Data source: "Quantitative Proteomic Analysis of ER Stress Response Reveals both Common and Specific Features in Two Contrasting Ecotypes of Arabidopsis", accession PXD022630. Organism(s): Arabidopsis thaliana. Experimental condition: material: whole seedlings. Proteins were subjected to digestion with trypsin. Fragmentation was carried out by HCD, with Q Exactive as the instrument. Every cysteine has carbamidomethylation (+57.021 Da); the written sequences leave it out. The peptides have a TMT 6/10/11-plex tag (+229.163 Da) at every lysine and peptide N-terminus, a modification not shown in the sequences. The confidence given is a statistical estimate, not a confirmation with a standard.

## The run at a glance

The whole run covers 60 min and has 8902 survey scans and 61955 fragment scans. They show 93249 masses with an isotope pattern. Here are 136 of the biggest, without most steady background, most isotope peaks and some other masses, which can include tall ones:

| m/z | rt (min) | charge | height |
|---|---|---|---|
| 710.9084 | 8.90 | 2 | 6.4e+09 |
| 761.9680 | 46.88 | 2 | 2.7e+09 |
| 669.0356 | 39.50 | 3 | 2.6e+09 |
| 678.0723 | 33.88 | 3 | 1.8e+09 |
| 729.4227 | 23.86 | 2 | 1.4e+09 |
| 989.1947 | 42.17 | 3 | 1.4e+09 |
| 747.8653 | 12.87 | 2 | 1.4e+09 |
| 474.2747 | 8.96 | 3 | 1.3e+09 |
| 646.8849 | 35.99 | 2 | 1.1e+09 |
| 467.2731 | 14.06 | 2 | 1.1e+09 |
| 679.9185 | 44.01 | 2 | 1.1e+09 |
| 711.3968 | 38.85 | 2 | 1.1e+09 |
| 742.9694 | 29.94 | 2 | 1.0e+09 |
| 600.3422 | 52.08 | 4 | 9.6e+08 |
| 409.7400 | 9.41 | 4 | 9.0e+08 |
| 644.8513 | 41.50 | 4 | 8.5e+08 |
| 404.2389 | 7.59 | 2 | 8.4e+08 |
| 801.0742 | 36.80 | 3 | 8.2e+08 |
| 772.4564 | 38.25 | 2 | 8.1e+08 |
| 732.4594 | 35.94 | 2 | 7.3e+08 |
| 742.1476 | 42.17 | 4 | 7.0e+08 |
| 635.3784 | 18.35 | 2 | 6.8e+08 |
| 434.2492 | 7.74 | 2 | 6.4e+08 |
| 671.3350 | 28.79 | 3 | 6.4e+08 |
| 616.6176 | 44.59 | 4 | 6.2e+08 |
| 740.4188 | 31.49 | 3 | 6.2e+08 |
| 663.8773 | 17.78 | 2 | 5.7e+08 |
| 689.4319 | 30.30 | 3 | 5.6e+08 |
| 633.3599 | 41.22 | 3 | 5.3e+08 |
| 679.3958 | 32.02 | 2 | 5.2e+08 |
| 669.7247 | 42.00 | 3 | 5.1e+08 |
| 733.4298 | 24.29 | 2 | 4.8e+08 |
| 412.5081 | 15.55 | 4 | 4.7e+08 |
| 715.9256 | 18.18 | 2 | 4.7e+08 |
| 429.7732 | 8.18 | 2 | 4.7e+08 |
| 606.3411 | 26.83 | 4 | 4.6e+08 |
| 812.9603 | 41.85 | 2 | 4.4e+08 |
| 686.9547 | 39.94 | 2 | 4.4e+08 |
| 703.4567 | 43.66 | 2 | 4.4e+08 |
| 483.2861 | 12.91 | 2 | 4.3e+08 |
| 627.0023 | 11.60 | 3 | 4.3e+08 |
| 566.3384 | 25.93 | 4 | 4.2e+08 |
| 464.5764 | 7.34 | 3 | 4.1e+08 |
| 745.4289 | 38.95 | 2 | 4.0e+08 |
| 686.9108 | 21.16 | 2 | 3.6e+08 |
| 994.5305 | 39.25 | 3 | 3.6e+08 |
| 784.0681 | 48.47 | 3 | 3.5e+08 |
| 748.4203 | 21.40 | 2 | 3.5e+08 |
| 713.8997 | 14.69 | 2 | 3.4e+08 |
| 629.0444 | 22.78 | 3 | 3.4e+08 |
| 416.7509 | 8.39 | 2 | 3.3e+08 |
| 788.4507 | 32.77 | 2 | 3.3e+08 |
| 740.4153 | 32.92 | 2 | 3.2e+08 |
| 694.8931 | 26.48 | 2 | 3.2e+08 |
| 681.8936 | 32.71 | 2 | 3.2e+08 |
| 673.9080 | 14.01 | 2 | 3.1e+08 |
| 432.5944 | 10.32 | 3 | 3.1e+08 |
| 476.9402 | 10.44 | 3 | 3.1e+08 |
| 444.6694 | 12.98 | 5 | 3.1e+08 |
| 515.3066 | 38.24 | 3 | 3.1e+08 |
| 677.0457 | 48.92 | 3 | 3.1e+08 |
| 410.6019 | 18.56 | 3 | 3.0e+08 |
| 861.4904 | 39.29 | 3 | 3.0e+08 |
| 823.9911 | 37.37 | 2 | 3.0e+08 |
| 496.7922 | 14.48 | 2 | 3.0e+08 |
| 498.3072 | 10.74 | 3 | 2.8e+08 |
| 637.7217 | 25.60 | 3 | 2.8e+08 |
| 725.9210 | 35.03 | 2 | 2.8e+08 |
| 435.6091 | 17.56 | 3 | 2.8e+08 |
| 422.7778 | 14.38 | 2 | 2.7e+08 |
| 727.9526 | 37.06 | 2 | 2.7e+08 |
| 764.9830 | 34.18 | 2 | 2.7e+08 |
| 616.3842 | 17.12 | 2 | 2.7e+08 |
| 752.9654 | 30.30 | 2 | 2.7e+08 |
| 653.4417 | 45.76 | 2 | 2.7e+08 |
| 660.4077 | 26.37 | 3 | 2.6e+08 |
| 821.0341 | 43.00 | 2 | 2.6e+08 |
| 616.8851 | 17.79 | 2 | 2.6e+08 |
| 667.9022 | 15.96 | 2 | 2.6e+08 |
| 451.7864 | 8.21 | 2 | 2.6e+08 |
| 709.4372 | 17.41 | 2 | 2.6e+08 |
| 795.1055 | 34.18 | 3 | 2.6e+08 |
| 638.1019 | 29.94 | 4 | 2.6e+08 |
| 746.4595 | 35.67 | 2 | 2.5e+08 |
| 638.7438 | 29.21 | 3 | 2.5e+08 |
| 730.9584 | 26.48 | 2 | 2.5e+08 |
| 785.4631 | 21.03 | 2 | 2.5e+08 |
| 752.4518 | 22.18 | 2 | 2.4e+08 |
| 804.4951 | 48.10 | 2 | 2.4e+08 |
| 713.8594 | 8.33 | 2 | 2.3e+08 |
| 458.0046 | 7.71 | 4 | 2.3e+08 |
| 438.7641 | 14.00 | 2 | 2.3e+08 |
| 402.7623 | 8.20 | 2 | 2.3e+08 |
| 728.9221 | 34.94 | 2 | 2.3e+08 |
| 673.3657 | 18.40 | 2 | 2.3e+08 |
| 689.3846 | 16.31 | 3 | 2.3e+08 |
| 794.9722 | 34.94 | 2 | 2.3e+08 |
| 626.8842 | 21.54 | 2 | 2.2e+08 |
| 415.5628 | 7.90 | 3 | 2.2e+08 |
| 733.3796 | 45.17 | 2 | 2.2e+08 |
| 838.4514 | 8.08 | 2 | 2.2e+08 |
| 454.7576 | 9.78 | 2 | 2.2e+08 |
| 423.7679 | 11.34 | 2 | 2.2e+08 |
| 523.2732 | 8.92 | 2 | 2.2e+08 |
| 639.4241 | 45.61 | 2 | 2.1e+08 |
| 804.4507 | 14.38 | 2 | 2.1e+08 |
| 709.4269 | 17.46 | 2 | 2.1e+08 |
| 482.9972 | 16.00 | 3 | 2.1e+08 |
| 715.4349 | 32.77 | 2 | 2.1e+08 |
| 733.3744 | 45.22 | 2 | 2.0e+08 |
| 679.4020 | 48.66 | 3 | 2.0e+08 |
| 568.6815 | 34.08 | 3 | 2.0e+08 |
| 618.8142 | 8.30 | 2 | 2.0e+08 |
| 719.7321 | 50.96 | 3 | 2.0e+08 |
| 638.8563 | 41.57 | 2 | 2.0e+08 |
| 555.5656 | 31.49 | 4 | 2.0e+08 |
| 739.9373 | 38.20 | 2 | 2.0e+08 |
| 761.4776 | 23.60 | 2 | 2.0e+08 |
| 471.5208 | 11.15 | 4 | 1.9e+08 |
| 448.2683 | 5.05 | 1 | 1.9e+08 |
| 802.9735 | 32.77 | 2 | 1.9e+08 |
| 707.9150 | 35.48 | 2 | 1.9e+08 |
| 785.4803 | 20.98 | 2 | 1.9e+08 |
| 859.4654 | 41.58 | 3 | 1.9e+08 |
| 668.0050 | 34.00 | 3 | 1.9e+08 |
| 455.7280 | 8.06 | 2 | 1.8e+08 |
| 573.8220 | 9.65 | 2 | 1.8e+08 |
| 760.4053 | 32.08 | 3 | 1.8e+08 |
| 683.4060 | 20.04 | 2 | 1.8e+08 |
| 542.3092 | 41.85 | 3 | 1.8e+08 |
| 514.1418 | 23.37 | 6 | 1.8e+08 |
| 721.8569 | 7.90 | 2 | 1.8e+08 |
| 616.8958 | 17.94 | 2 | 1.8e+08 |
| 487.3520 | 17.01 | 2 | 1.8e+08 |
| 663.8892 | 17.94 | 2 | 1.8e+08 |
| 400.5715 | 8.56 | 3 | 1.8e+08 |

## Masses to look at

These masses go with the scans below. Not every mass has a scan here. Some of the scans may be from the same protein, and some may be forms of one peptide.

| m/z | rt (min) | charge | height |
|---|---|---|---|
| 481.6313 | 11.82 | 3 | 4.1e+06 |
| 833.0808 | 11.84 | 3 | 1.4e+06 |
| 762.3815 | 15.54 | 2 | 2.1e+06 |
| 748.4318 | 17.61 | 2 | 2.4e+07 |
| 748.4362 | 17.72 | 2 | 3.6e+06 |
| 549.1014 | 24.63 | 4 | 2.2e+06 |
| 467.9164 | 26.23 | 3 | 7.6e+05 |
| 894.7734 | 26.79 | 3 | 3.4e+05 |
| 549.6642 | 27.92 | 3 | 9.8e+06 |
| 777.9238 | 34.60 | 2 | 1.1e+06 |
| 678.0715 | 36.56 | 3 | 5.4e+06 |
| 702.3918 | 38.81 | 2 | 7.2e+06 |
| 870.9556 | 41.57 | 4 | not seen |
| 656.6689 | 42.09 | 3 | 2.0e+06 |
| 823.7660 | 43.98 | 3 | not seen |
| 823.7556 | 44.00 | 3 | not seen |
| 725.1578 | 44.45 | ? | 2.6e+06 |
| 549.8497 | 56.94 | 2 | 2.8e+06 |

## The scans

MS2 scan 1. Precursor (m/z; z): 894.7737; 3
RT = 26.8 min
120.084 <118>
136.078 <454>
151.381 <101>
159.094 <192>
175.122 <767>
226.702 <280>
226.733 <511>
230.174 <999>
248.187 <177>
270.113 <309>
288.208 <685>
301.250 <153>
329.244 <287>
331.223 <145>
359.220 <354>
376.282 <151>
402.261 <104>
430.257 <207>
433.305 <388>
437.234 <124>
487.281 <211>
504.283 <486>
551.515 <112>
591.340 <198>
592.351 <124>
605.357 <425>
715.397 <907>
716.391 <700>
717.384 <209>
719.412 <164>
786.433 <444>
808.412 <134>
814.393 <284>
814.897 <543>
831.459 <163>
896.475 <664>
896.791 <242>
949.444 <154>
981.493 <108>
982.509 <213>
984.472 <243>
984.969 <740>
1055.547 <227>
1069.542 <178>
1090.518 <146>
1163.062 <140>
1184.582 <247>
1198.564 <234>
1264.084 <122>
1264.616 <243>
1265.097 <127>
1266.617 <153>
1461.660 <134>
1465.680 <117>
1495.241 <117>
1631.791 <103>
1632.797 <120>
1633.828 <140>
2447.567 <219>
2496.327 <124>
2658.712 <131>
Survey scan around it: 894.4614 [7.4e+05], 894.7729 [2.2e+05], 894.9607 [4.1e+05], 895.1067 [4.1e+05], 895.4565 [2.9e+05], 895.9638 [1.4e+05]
Peak annotations:
mz,ion
175.122,y1 +R
288.208,y2 +L
504.283,y4 +SE
814.393,y13++
984.472,y17++
359.220,b1 +E
430.257,b2 +A
487.281,b3 +G
715.397,b5 +LD
786.433,b6 +A
1055.547,b9 +PGD
331.223,a1
402.261,a2
270.113,internal-PGD
136.078,immonium Y
159.094,immonium W
230.174,intact tag
716.391,b5 isotope
717.384,b5 2nd isotope
814.897,y13++ isotope
Hits:
#1 EAGLDAPGDYYGGWERPDSELR, 90%
Source protein: Proline-tRNA ligase (DUF1680) (At5g12950, Q9LXU4)

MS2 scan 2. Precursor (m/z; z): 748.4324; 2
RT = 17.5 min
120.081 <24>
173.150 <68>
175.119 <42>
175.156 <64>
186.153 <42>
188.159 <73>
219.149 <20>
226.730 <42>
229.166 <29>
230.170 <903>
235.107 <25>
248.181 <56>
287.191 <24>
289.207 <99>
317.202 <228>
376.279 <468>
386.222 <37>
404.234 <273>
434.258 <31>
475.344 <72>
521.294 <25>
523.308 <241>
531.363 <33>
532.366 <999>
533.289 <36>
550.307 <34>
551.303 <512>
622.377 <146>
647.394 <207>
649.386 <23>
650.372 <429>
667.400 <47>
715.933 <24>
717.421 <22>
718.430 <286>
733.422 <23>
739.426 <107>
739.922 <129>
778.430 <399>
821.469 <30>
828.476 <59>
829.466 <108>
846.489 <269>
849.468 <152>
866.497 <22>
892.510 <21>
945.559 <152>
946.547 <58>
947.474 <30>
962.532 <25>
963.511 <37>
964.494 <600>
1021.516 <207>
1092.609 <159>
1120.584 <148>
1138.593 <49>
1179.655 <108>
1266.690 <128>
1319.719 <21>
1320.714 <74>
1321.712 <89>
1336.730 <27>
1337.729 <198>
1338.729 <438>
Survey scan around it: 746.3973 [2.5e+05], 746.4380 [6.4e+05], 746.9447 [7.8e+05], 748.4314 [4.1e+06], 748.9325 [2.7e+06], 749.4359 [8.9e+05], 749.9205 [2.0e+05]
Peak annotations:
mz,ion
376.279,y1 +K
475.344,y2 +V
532.366,y3 +G
647.394,y4 +D
718.430,y5 +A
846.489,y6 +Q
945.559,y7 +V
1179.655,y9 +SF
317.202,b1 +S
404.234,b2 +S
551.303,b3 +F
650.372,b4 +V
778.430,b5 +Q
849.468,b6 +A
964.494,b7 +D
1021.516,b8 +G
1120.584,b9 +V
828.476,y6-H2O
829.466,y6-NH3
386.222,b2-H2O
533.289,b3-H2O
947.474,b7-NH3
289.207,a1
523.308,a3
622.377,a4
821.469,a6
739.426,precursor-H2O++
739.922,precursor-NH3++
235.107,internal-SF
120.081,immonium F
230.170,intact tag
946.547,y7 isotope
Hits:
#1 SSFVQADGVK, 90%
Source protein: V-type proton ATPase subunit H (VHA-H, Q9LX65)

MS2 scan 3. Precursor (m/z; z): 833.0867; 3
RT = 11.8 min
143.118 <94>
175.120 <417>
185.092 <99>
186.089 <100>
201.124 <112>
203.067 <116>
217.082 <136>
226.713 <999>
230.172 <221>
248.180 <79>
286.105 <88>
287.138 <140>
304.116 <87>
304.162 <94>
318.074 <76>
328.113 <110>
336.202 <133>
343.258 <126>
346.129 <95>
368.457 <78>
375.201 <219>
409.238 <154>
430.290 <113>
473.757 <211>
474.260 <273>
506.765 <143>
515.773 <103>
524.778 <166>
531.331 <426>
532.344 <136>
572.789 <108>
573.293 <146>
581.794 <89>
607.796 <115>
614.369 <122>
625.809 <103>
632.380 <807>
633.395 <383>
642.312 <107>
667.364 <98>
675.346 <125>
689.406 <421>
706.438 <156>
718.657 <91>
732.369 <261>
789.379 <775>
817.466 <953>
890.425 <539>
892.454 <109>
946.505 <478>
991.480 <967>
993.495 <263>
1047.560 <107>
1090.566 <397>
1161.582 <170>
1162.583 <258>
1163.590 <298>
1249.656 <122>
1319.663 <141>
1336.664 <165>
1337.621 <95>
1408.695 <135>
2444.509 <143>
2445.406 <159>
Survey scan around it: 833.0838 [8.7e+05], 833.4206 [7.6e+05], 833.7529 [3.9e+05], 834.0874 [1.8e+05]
Peak annotations:
mz,ion
175.120,y1 +R
304.162,y2 +E
375.201,y3 +A
474.260,y4 +V
675.346,y6 +SN
732.369,y7 +G
789.379,y8 +G
890.425,y9 +T
991.480,y10 +T
1090.566,y11 +V
1161.582,y12 +A
343.258,b1 +I
430.290,b2 +S
531.331,b3 +T
632.380,b4 +T
689.406,b5 +G
817.466,b6 +Q
946.505,b7 +E
1047.560,b8 +T
1162.583,b9 +D
1336.664,b11 +SS
287.138,y2-NH3
572.789,y12-NH3++
614.369,b4-H2O
186.089,internal-GQ
201.124,internal-VT
203.067,internal-DS
217.082,internal-TD
286.105,internal-TDS-H2O
304.116,internal-TDS
328.113,internal-ETD-H2O
346.129,internal-ETD
230.172,intact tag
573.293,y12-NH3++ isotope
1163.590,b9 isotope
Hits:
#1 ISTTGQETDSSAVTTGGSNVAER, 99%
Source protein: Pseudouridine synthase I TruA alpha/beta domain-containing protein (At1g20370, A0A654EMB0)

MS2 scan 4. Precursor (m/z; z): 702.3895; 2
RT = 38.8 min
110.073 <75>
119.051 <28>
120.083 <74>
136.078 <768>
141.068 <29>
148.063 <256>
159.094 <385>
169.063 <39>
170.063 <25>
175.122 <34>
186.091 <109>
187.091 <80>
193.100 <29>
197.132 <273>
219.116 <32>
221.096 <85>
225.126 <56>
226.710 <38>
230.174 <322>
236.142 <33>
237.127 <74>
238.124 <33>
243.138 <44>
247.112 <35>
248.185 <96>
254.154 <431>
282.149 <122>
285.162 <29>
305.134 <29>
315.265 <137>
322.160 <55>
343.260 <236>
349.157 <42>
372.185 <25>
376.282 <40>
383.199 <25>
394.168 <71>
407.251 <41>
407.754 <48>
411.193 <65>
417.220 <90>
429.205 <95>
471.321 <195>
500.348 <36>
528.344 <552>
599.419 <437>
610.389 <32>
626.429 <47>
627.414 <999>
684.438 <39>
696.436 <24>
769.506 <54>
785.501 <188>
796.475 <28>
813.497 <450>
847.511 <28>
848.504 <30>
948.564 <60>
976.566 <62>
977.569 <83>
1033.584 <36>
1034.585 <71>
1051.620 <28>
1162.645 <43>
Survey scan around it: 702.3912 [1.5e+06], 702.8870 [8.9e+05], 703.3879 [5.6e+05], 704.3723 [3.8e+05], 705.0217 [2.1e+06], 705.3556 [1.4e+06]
Peak annotations: none
Hits: unassigned

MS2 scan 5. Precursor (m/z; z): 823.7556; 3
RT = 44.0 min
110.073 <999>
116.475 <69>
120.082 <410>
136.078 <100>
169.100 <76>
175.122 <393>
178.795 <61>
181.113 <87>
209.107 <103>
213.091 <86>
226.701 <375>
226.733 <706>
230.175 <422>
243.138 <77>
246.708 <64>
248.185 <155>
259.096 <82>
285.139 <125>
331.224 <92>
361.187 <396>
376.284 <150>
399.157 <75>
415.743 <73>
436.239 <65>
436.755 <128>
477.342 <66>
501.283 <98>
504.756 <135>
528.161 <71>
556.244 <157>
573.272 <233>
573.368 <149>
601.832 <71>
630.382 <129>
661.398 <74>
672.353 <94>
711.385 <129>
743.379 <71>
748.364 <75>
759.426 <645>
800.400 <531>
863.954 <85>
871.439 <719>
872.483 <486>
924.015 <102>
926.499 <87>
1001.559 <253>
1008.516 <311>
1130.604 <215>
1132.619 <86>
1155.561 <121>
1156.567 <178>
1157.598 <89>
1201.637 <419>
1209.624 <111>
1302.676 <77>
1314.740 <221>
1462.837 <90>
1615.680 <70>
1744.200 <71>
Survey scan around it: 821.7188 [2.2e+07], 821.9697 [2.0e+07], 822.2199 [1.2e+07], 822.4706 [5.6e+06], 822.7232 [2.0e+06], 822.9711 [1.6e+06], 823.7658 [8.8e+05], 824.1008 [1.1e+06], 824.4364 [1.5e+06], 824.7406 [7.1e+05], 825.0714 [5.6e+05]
Peak annotations:
mz,ion
175.122,y1 +R
361.187,y3 +AD
573.272,y5 +PD
672.353,y6 +V
743.379,y7 +A
800.400,y8 +G
871.439,y9 +A
436.239,y9++
1008.516,y10 +H
504.756,y10++
1155.561,y11 +F
331.224,b1 +T
573.368,b3 +IE
630.382,b4 +G
759.426,b5 +E
872.483,b6 +L
1001.559,b7 +E
1130.604,b8 +E
1201.637,b9 +A
1314.740,b10 +L
863.954,b14++
556.244,y5-NH3
181.113,internal-HA-CO
209.107,internal-HA
213.091,internal-PD
243.138,internal-IE
259.096,internal-EE
285.139,internal-FH
399.157,internal-PDAD
110.073,immonium H
120.082,immonium F
230.175,intact tag
Hits:
#1 TIEGELEEALFHAGAVPDADR, 90%
Source protein: Pseudouridine synthase I TruA alpha/beta domain-containing protein (At1g20370, A0A654EMB0)

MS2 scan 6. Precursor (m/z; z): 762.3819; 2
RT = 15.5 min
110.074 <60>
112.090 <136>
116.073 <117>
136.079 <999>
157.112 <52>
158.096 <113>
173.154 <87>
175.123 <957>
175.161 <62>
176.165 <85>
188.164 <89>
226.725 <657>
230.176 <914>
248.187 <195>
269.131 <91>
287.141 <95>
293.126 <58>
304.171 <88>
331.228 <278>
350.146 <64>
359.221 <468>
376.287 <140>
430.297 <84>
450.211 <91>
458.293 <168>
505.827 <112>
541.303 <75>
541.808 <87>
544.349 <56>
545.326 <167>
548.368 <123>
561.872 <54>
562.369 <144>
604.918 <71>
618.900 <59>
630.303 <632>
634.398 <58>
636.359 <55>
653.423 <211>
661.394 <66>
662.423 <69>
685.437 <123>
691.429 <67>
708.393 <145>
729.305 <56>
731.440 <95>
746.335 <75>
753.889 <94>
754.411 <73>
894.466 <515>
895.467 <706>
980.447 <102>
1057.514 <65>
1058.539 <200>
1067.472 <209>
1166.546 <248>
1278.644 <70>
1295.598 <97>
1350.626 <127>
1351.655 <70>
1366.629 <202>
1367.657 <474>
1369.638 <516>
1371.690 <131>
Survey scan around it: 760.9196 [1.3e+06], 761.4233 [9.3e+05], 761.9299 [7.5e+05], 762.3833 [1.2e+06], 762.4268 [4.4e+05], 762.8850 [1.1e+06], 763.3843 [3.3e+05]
Peak annotations:
mz,ion
175.123,y1 +R
304.171,y2 +E
630.303,y4 +YY
359.221,b1 +E
458.293,b2 +V
545.326,b3 +S
708.393,b4 +Y
894.466,b6 +AD
157.112,y1-H2O
158.096,y1-NH3
287.141,y2-NH3
450.211,y3-NH3
331.228,a1
430.297,a2
350.146,internal-YAD
112.090,immonium R-NH3
136.079,immonium Y
230.176,intact tag
Hits:
#1 EVSYADYYER, 99%
Source protein: Proline-tRNA ligase (DUF1680) (At5g12950, Q9LXU4)

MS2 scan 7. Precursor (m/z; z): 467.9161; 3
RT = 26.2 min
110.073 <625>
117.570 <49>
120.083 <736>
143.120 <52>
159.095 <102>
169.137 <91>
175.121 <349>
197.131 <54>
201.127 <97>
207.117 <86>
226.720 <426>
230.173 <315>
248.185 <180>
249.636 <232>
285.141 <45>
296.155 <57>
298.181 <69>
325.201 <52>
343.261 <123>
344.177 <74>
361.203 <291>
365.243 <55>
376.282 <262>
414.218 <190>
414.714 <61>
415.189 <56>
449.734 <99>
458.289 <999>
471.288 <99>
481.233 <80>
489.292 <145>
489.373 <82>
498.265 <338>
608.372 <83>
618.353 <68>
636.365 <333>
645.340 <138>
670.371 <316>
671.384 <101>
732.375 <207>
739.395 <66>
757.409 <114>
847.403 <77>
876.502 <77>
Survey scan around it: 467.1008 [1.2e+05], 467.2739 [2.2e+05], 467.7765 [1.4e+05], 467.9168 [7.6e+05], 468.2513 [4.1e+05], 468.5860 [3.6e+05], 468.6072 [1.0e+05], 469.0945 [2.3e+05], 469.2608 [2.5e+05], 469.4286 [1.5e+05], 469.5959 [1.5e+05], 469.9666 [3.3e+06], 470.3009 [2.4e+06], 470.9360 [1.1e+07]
Peak annotations:
mz,ion
175.121,y1 +R
361.203,y2 +W
498.265,y3 +H
249.636,y3++
645.340,y4 +F
732.375,y5 +S
847.403,y6 +D
343.261,b1 +L
458.289,b2 +D
670.371,b4 +PD
757.409,b5 +S
344.177,y2-NH3
481.233,y3-NH3
739.395,b5-H2O
285.141,internal-FH
110.073,immonium H
120.083,immonium F
159.095,immonium W
230.173,intact tag
671.384,b4 isotope
Hits:
#1 LDPDSFHWR, 99%
Source protein: Proline-tRNA ligase (DUF1680) (At5g12950, Q9LXU4)

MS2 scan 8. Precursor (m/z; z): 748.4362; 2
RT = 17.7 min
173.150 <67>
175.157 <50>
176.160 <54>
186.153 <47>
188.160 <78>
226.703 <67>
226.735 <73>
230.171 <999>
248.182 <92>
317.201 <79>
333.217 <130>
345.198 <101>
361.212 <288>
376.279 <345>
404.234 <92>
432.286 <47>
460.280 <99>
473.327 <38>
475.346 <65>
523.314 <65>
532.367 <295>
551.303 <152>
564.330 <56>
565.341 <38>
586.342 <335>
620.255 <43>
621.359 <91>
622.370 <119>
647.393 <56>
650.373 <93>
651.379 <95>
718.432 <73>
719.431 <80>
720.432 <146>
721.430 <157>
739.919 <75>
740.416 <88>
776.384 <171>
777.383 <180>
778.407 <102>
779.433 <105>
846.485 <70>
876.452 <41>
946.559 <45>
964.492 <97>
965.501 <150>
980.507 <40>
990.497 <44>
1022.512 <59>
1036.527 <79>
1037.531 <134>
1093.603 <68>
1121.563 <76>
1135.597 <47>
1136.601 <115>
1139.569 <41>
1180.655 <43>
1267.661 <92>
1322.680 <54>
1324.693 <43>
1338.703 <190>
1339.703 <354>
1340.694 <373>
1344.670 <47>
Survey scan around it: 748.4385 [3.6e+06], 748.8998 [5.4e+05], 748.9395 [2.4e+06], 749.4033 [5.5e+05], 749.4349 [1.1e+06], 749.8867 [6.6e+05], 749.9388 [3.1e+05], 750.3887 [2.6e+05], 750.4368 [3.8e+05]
The same precursor as scan 2 and at about the same time. Recurring here: that scan's b4, b7, y1, y2, y3, y4, y5 and y6.
Peak annotations:
mz,ion
376.279,y1 +K
475.346,y2 +V
532.367,y3 +G
647.393,y4 +D
718.432,y5 +A
846.485,y6 +Q
317.201,b1 +S
404.234,b2 +S
551.303,b3 +F
650.373,b4 +V
964.492,b7 +QAD
523.314,a3
622.370,a4
739.919,precursor-NH3++
230.171,intact tag
740.416,precursor-NH3++ isotope
Hits:
#1 SSFVQADGVK, 99%
Source protein: V-type proton ATPase subunit H (VHA-H, Q9LX65)
Likely also present: MVGGSDVGGMK/2 at m/z 748.42, with b2 460.280, y3 564.330, y4 621.359, y5 720.432, b6 776.384, y9 1036.527, y10 1135.597

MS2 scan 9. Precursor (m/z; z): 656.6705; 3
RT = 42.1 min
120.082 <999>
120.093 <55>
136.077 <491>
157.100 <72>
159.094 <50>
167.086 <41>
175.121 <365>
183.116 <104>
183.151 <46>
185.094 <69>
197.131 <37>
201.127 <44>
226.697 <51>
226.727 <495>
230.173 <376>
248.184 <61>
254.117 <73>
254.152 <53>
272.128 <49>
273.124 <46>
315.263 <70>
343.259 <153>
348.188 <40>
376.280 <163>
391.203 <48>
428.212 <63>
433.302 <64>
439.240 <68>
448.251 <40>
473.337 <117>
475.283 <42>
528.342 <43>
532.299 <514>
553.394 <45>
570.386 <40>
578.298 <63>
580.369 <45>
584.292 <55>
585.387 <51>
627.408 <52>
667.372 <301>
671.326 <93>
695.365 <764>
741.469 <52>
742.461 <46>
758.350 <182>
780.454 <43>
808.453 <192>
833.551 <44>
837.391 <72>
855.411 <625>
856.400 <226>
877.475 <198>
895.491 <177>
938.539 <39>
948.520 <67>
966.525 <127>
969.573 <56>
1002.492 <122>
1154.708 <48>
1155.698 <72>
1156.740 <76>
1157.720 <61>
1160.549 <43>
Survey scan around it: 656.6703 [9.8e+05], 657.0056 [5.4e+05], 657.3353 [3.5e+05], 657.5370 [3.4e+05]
Peak annotations:
mz,ion
175.121,y1 +R
584.292,y4 +FFD
671.326,y5 +S
758.350,y6 +S
855.411,y7 +P
428.212,y7++
1002.492,y8 +F
1160.549,y10 +SA
475.283,b3 +SGT
532.299,b4 +G
695.365,b5 +Y
808.453,b6 +L
895.491,b7 +S
966.525,b8 +A
273.124,y2-NH3
837.391,y7-H2O
877.475,b7-H2O
948.520,b8-H2O
667.372,a5
780.454,a6
938.539,a8
157.100,internal-PS-CO
167.086,internal-PS-H2O
183.116,internal-LS-H2O
185.094,internal-PS
201.127,internal-LS
254.117,internal-PSS-H2O
272.128,internal-PSS
120.082,immonium F
136.077,immonium Y
230.173,intact tag
856.400,y7 isotope
Hits:
#1 SGTGYLSAFPSSFFDR, 99%
Source protein: Proline-tRNA ligase (DUF1680) (At5g12950, Q9LXU4)

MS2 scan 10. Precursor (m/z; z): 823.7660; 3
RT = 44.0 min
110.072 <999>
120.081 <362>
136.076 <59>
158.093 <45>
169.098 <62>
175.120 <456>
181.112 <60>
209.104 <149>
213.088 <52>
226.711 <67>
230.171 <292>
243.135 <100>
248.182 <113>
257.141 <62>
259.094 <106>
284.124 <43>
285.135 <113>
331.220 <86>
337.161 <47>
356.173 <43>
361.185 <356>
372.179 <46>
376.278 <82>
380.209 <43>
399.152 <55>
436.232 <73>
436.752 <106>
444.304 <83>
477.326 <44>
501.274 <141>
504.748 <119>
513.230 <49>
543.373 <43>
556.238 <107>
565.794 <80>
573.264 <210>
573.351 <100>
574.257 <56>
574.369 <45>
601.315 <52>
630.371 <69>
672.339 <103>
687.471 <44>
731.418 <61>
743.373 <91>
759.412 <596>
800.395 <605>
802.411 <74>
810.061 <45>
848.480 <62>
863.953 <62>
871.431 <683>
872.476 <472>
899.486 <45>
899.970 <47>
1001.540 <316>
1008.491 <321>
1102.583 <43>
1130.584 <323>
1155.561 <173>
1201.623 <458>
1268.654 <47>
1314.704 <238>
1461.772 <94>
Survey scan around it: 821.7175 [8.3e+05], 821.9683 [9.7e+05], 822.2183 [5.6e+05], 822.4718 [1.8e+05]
Same precursor as scan 5 and at about the same time. Shared peaks include scan 5's y3, y5, y6, y7, y8, y9, y10++ and y11.
Peak annotations:
mz,ion
175.120,y1 +R
361.185,y3 +AD
573.264,y5 +PD
672.339,y6 +V
743.373,y7 +A
800.395,y8 +G
871.431,y9 +A
1008.491,y10 +H
504.748,y10++
1155.561,y11 +F
1268.654,y12 +L
331.220,b1 +T
444.304,b2 +I
573.351,b3 +E
630.371,b4 +G
759.412,b5 +E
1001.540,b7 +LE
1130.584,b8 +E
1201.623,b9 +A
1314.704,b10 +L
1461.772,b11 +F
863.953,b14++ +HAG
158.093,y1-NH3
556.238,y5-NH3
731.418,a5
1102.583,a8
181.112,internal-HA-CO
209.104,internal-HA
213.088,internal-PD
243.135,internal-IE
257.141,internal-FH-CO
259.094,internal-EE
284.124,internal-PDA
285.135,internal-FH
337.161,internal-HAGA
356.173,internal-FHA
372.179,internal-ELE
399.152,internal-PDAD
110.072,immonium H
120.081,immonium F
230.171,intact tag
Hits:
#1 TIEGELEEALFHAGAVPDADR, 99%
Source protein: Pseudouridine synthase I TruA alpha/beta domain-containing protein (At1g20370, A0A654EMB0)

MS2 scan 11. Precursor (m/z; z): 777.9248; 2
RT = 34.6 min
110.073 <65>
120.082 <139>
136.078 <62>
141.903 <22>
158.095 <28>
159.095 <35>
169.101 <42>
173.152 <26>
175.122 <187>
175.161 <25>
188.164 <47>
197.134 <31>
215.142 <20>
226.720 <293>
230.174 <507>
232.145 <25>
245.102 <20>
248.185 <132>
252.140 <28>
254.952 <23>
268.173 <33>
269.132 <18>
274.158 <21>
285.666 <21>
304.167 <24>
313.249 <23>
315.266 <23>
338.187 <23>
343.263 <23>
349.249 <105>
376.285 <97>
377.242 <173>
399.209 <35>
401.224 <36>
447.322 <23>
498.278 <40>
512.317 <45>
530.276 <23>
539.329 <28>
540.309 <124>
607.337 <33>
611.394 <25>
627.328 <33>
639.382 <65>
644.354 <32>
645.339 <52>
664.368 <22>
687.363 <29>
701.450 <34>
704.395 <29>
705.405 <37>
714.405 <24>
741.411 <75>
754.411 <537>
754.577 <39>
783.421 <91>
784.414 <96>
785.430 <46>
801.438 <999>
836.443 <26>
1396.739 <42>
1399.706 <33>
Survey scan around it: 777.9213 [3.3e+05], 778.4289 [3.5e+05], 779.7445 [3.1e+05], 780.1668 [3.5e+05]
Peak annotations:
mz,ion
175.122,y1 +R
304.167,y2 +E
607.337,y5 +GFV
704.395,y6 +P
801.438,y7 +P
401.224,y7++
377.242,b1 +F
540.309,b2 +Y
639.382,b3 +V
754.411,b4 +D
158.095,y1-NH3
687.363,y6-NH3
783.421,y7-H2O
784.414,y7-NH3
349.249,a1
512.317,a2
611.394,a3
252.140,internal-PPG
399.209,internal-PPGF
498.278,internal-PPGFV
530.276,internal-PGFVE
627.328,internal-PPGFVE
120.082,immonium F
136.078,immonium Y
230.174,intact tag
785.430,y7-NH3 isotope
Hits:
#1 FYVDPPGFVER, 95%
Source protein: Pseudouridine synthase I TruA alpha/beta domain-containing protein (At1g20370, A0A654EMB0)

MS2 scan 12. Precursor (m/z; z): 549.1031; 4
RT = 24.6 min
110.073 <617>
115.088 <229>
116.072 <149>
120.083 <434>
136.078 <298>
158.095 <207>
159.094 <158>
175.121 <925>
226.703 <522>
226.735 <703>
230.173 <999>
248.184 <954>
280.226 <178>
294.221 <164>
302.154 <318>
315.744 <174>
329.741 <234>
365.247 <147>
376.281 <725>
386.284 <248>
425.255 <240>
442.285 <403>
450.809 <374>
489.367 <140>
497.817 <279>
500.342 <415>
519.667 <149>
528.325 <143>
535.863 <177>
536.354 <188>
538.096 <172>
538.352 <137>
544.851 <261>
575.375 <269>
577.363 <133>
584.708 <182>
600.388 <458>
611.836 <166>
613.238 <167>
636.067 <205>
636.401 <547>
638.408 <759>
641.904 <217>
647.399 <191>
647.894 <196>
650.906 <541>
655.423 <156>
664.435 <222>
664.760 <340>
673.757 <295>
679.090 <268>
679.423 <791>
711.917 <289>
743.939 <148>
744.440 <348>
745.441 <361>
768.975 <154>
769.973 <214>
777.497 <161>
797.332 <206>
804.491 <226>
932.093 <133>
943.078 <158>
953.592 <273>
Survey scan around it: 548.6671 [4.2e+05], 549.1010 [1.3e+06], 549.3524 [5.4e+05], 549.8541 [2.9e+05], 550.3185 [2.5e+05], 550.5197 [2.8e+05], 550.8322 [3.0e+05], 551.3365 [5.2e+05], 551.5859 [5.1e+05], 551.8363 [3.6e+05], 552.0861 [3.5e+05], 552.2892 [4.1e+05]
Peak annotations:
mz,ion
175.121,y1 +R
442.285,y4 +PGL
638.408,y6 +PV
497.817,y9++ +TVR
647.399,y12++ +VAE
711.917,y13++ +E
294.221,b1++ +K
329.741,b2++ +A
386.284,b3++ +I
450.809,b4++ +E
500.342,b5++ +V
535.863,b6++ +A
600.388,b7++ +E
650.906,b8++ +T
584.708,b12+++
953.592,b14++ +PG
636.067,b14+++
673.757,b15+++ +L
158.095,y1-NH3
425.255,y4-NH3
777.497,y7-NH3
641.904,b8-H2O++
769.973,b10-NH3++
544.851,precursor-NH3++++
230.173,intact tag
647.894,y12++ isotope
Hits:
#1 KAIEVAETVRPVPGLR, 99%
Source protein: Large ribosomal subunit protein bL19cy (At5g47190, Q8RXX5)

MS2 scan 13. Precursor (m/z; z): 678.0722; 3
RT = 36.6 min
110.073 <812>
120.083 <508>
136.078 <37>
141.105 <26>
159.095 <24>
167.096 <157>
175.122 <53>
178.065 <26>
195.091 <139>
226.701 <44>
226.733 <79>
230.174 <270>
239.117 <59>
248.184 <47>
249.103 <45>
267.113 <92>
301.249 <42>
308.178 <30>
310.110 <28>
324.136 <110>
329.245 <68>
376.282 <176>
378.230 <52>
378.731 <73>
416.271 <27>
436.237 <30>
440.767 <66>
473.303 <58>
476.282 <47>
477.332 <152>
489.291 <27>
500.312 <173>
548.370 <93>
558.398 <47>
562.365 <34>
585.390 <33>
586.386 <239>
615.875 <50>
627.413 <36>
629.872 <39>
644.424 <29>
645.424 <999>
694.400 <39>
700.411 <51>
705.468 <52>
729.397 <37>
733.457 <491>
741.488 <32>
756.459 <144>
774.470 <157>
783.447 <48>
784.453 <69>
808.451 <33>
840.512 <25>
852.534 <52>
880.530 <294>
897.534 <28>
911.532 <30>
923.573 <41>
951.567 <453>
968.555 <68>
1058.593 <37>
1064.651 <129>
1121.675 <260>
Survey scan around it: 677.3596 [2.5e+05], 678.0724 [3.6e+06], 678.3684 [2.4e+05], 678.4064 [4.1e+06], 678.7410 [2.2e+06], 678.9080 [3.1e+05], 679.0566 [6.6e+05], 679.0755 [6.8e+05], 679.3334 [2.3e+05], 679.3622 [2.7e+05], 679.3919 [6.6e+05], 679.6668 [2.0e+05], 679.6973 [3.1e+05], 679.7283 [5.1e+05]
Peak annotations:
mz,ion
376.282,y1 +K
477.332,y2 +T
548.370,y3 +A
645.424,y4 +P
774.470,y5 +E
911.532,y6 +H
968.555,y7 +G
329.245,b1 +V
473.303,b3 +SG
586.386,b4 +L
733.457,b5 +F
880.530,b6 +F
951.567,b7 +A
1064.651,b8 +I
1121.675,b9 +G
629.872,b10++ +H
694.400,b11++ +E
627.413,y4-H2O
756.459,y5-H2O
378.731,y5-H2O++
301.249,a1
558.398,a4
705.468,a5
852.534,a6
923.573,a7
167.096,internal-GH-CO
195.091,internal-GH
239.117,internal-HE-CO
249.103,internal-HE-H2O
267.113,internal-HE
308.178,internal-IGH
324.136,internal-GHE
110.073,immonium H
120.083,immonium F
230.174,intact tag
Hits:
#1 VSGLFFAIGHEPATK, 99%
Source protein: Thioredoxin reductase 1, mitochondrial (NTR1, Q39243) (or a close relative)

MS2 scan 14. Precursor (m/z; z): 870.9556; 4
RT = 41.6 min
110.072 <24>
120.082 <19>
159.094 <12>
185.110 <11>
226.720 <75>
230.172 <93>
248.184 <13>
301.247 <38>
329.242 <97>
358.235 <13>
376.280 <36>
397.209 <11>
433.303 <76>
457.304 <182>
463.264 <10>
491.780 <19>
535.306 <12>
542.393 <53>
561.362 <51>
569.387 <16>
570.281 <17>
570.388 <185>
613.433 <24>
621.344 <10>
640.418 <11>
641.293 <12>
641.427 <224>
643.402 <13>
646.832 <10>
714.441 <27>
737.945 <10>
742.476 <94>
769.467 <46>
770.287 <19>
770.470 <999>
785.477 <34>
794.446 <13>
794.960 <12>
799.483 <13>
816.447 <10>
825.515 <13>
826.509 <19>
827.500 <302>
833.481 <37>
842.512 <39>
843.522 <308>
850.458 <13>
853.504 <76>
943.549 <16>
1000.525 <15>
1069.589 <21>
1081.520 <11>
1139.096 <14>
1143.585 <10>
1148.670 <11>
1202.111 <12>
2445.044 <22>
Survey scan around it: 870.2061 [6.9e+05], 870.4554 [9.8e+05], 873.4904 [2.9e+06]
Peak annotations:
mz,ion
376.280,y1 +K
433.303,y2 +G
561.362,y3 +Q
833.481,y6 +GSQ
358.235,b1 +Q
643.402,b4 +AIT
714.441,b5 +A
785.477,b6 +A
842.512,b7 +G
943.549,b8 +T
1081.520,b19++
1202.111,b21++ +LQ
816.447,y6-NH3
1143.585,b10-NH3
110.072,immonium H
230.172,intact tag
843.522,b7 isotope
Hits:
#1 QAITAAGTGCMAALDAEHYLQEIGSQQGK selected as M+3, 80%
#2 QAITAAGTGCMAALDAEHYLQ(deam)EIGSQQGK selected as M+2, 5%
The extra dalton could be deamidation or an isotope peak.
Source protein: Thioredoxin reductase 1, mitochondrial (NTR1, Q39243)

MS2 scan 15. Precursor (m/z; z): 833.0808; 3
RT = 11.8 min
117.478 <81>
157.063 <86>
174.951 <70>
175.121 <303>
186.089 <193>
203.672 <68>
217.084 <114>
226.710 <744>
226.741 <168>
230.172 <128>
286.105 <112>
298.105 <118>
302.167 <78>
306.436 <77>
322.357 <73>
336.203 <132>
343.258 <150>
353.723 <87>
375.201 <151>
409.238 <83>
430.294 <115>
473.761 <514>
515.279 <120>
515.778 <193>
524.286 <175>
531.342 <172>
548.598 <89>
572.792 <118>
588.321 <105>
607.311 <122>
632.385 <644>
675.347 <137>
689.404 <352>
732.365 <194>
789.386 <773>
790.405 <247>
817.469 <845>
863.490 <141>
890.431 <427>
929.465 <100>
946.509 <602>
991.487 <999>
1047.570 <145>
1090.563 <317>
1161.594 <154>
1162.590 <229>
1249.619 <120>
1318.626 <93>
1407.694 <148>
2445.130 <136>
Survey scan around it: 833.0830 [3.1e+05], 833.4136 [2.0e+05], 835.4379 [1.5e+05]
The same precursor as scan 3 and at about the same time. Recurring here: scan 3's y3, y6, y7, y8, y9, y10, y11 and y12.
Peak annotations:
mz,ion
175.121,y1 +R
375.201,y3 +AE
588.321,y5 +NV
675.347,y6 +S
732.365,y7 +G
789.386,y8 +G
890.431,y9 +T
991.487,y10 +T
1090.563,y11 +V
1161.594,y12 +A
343.258,b1 +I
430.294,b2 +S
531.342,b3 +T
632.385,b4 +T
689.404,b5 +G
817.469,b6 +Q
946.509,b7 +E
1047.570,b8 +T
1162.590,b9 +D
1249.619,b10 +S
1407.694,b12 +SA
572.792,y12-NH3++
1318.626,b11-H2O
186.089,internal-GQ
217.084,internal-TD
230.172,intact tag
Hits:
#1 ISTTGQETDSSAVTTGGSNVAER, 90%
Source protein: Pseudouridine synthase I TruA alpha/beta domain-containing protein (At1g20370, A0A654EMB0)

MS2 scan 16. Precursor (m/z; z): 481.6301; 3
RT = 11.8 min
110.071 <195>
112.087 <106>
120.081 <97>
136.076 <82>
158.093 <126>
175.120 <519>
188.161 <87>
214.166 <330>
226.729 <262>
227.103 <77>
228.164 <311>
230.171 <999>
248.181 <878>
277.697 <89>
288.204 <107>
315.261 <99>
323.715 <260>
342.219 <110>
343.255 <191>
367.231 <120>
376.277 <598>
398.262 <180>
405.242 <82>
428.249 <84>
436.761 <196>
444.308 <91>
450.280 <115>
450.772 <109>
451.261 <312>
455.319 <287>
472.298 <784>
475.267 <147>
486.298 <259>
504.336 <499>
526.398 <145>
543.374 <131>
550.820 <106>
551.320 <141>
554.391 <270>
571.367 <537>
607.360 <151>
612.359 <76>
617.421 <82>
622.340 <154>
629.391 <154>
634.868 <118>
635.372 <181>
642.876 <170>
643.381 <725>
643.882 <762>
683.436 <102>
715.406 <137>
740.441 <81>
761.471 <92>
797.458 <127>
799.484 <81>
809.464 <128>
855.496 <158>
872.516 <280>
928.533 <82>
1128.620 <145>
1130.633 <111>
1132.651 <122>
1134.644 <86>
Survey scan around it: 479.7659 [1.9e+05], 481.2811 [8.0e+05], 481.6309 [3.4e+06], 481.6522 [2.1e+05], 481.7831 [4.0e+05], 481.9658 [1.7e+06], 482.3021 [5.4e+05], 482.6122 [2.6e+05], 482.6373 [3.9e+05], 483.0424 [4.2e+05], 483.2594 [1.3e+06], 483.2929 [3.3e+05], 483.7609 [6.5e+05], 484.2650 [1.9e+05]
Peak annotations:
mz,ion
175.120,y1 +R
323.715,y3++ +NK
872.516,y5 +PE
436.761,y5++
486.298,y6++ +V
550.820,y7++ +E
343.255,b1 +L
472.298,b2 +E
571.367,b3 +V
797.458,b5 +PE
158.093,y1-NH3
629.391,y3-NH3
855.496,y5-NH3
428.249,y5-NH3++
315.261,a1
444.308,a2
543.374,a3
112.087,immonium R-NH3
230.171,intact tag
551.320,y7++ isotope
Hits:
#1 LEVPENKR, 90%
Source protein: Large ribosomal subunit protein bL19cy (At5g47190, Q8RXX5) (or a close relative)

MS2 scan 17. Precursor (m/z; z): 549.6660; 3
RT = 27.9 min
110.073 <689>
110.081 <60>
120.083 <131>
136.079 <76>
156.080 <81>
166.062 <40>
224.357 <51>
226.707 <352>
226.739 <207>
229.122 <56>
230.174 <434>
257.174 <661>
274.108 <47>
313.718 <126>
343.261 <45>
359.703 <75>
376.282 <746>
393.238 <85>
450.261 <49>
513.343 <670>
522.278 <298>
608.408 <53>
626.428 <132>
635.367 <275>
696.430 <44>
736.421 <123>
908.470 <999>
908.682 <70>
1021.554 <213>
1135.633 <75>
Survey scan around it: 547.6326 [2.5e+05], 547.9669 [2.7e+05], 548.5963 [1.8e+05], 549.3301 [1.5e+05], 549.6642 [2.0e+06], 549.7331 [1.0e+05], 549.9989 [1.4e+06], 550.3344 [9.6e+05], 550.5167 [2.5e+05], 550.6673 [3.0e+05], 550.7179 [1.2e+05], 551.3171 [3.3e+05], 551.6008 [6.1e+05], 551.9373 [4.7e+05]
Peak annotations:
mz,ion
376.282,y1 +K
513.343,y2 +H
257.174,y2++
626.428,y3 +L
313.718,y3++
393.238,b1 +Y
522.278,b2 +E
635.367,b3 +I
736.421,b4 +T
908.470,b6 +GD
1021.554,b7 +L
608.408,y3-H2O
229.122,internal-DL
274.108,internal-TGD
110.073,immonium H
136.079,immonium Y
230.174,intact tag
Hits:
#1 YEITGDLLHK, 99%
Source protein: Proline-tRNA ligase (DUF1680) (At5g12950, Q9LXU4)

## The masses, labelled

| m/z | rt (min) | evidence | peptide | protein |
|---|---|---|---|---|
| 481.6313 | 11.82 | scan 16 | LEVPENKR | At5g47190 (or a close relative) |
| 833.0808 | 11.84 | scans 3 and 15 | ISTTGQETDSSAVTTGGSNVAER | Pseudouridine synthase I TruA alpha/beta domain-containing protein (A0A654EMB0) |
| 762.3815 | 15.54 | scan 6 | EVSYADYYER | Proline-tRNA ligase (DUF1680) (Q9LXU4) |
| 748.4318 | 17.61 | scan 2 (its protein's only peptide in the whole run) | SSFVQADGVK | VHA-H (rests on one peptide) |
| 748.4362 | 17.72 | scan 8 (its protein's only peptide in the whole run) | SSFVQADGVK | VHA-H (rests on one peptide) |
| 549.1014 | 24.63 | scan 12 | KAIEVAETVRPVPGLR | At5g47190 |
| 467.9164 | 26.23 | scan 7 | LDPDSFHWR | Proline-tRNA ligase (DUF1680) (Q9LXU4) |
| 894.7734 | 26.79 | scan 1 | EAGLDAPGDYYGGWERPDSELR | Proline-tRNA ligase (DUF1680) (Q9LXU4) |
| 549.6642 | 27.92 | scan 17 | YEITGDLLHK | Proline-tRNA ligase (DUF1680) (Q9LXU4) |
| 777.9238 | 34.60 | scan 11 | FYVDPPGFVER | Pseudouridine synthase I TruA alpha/beta domain-containing protein (A0A654EMB0) |
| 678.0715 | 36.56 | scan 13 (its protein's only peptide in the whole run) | VSGLFFAIGHEPATK | NTR1 (or a close relative) (rests on one peptide) |
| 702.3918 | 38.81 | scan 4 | unknown | - |
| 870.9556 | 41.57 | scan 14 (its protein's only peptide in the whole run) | QAITAAGTGCMAALDAEHYLQEIGSQQGK selected as M+3 (uncertain) | NTR1 (rests on one peptide) |
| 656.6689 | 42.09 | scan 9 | SGTGYLSAFPSSFFDR | Proline-tRNA ligase (DUF1680) (Q9LXU4) |
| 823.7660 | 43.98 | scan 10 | TIEGELEEALFHAGAVPDADR | Pseudouridine synthase I TruA alpha/beta domain-containing protein (A0A654EMB0) |
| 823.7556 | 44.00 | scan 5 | TIEGELEEALFHAGAVPDADR | Pseudouridine synthase I TruA alpha/beta domain-containing protein (A0A654EMB0) |
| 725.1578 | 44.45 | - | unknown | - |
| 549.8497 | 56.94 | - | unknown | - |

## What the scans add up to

- Scans 1, 6, 7, 9 and 17: 5 peptides of Proline-tRNA ligase (DUF1680) (At5g12950, Q9LXU4). These scans cover residues 114-122, 146-167, 208-223, 352-361 and 424-433 of its 861 residues.
- Scans 3, 5, 10, 11 and 15: 3 peptides of Pseudouridine synthase I TruA alpha/beta domain-containing protein (At1g20370, A0A654EMB0). These scans cover residues 28-50, 82-102 and 131-141 of its 549 residues.
- Scans 12 and 16: 2 peptides of Large ribosomal subunit protein bL19cy (At5g47190, Q8RXX5). These scans cover residues 125-140 and 149-156 of its 229 residues. 1 of the peptides could also come from a close relative.
- Scans 13 and 14: 2 peptides of Thioredoxin reductase 1, mitochondrial (NTR1, Q39243). These scans cover residues 290-304 and 345-373 of its 375 residues. 1 of the peptides could also come from a close relative.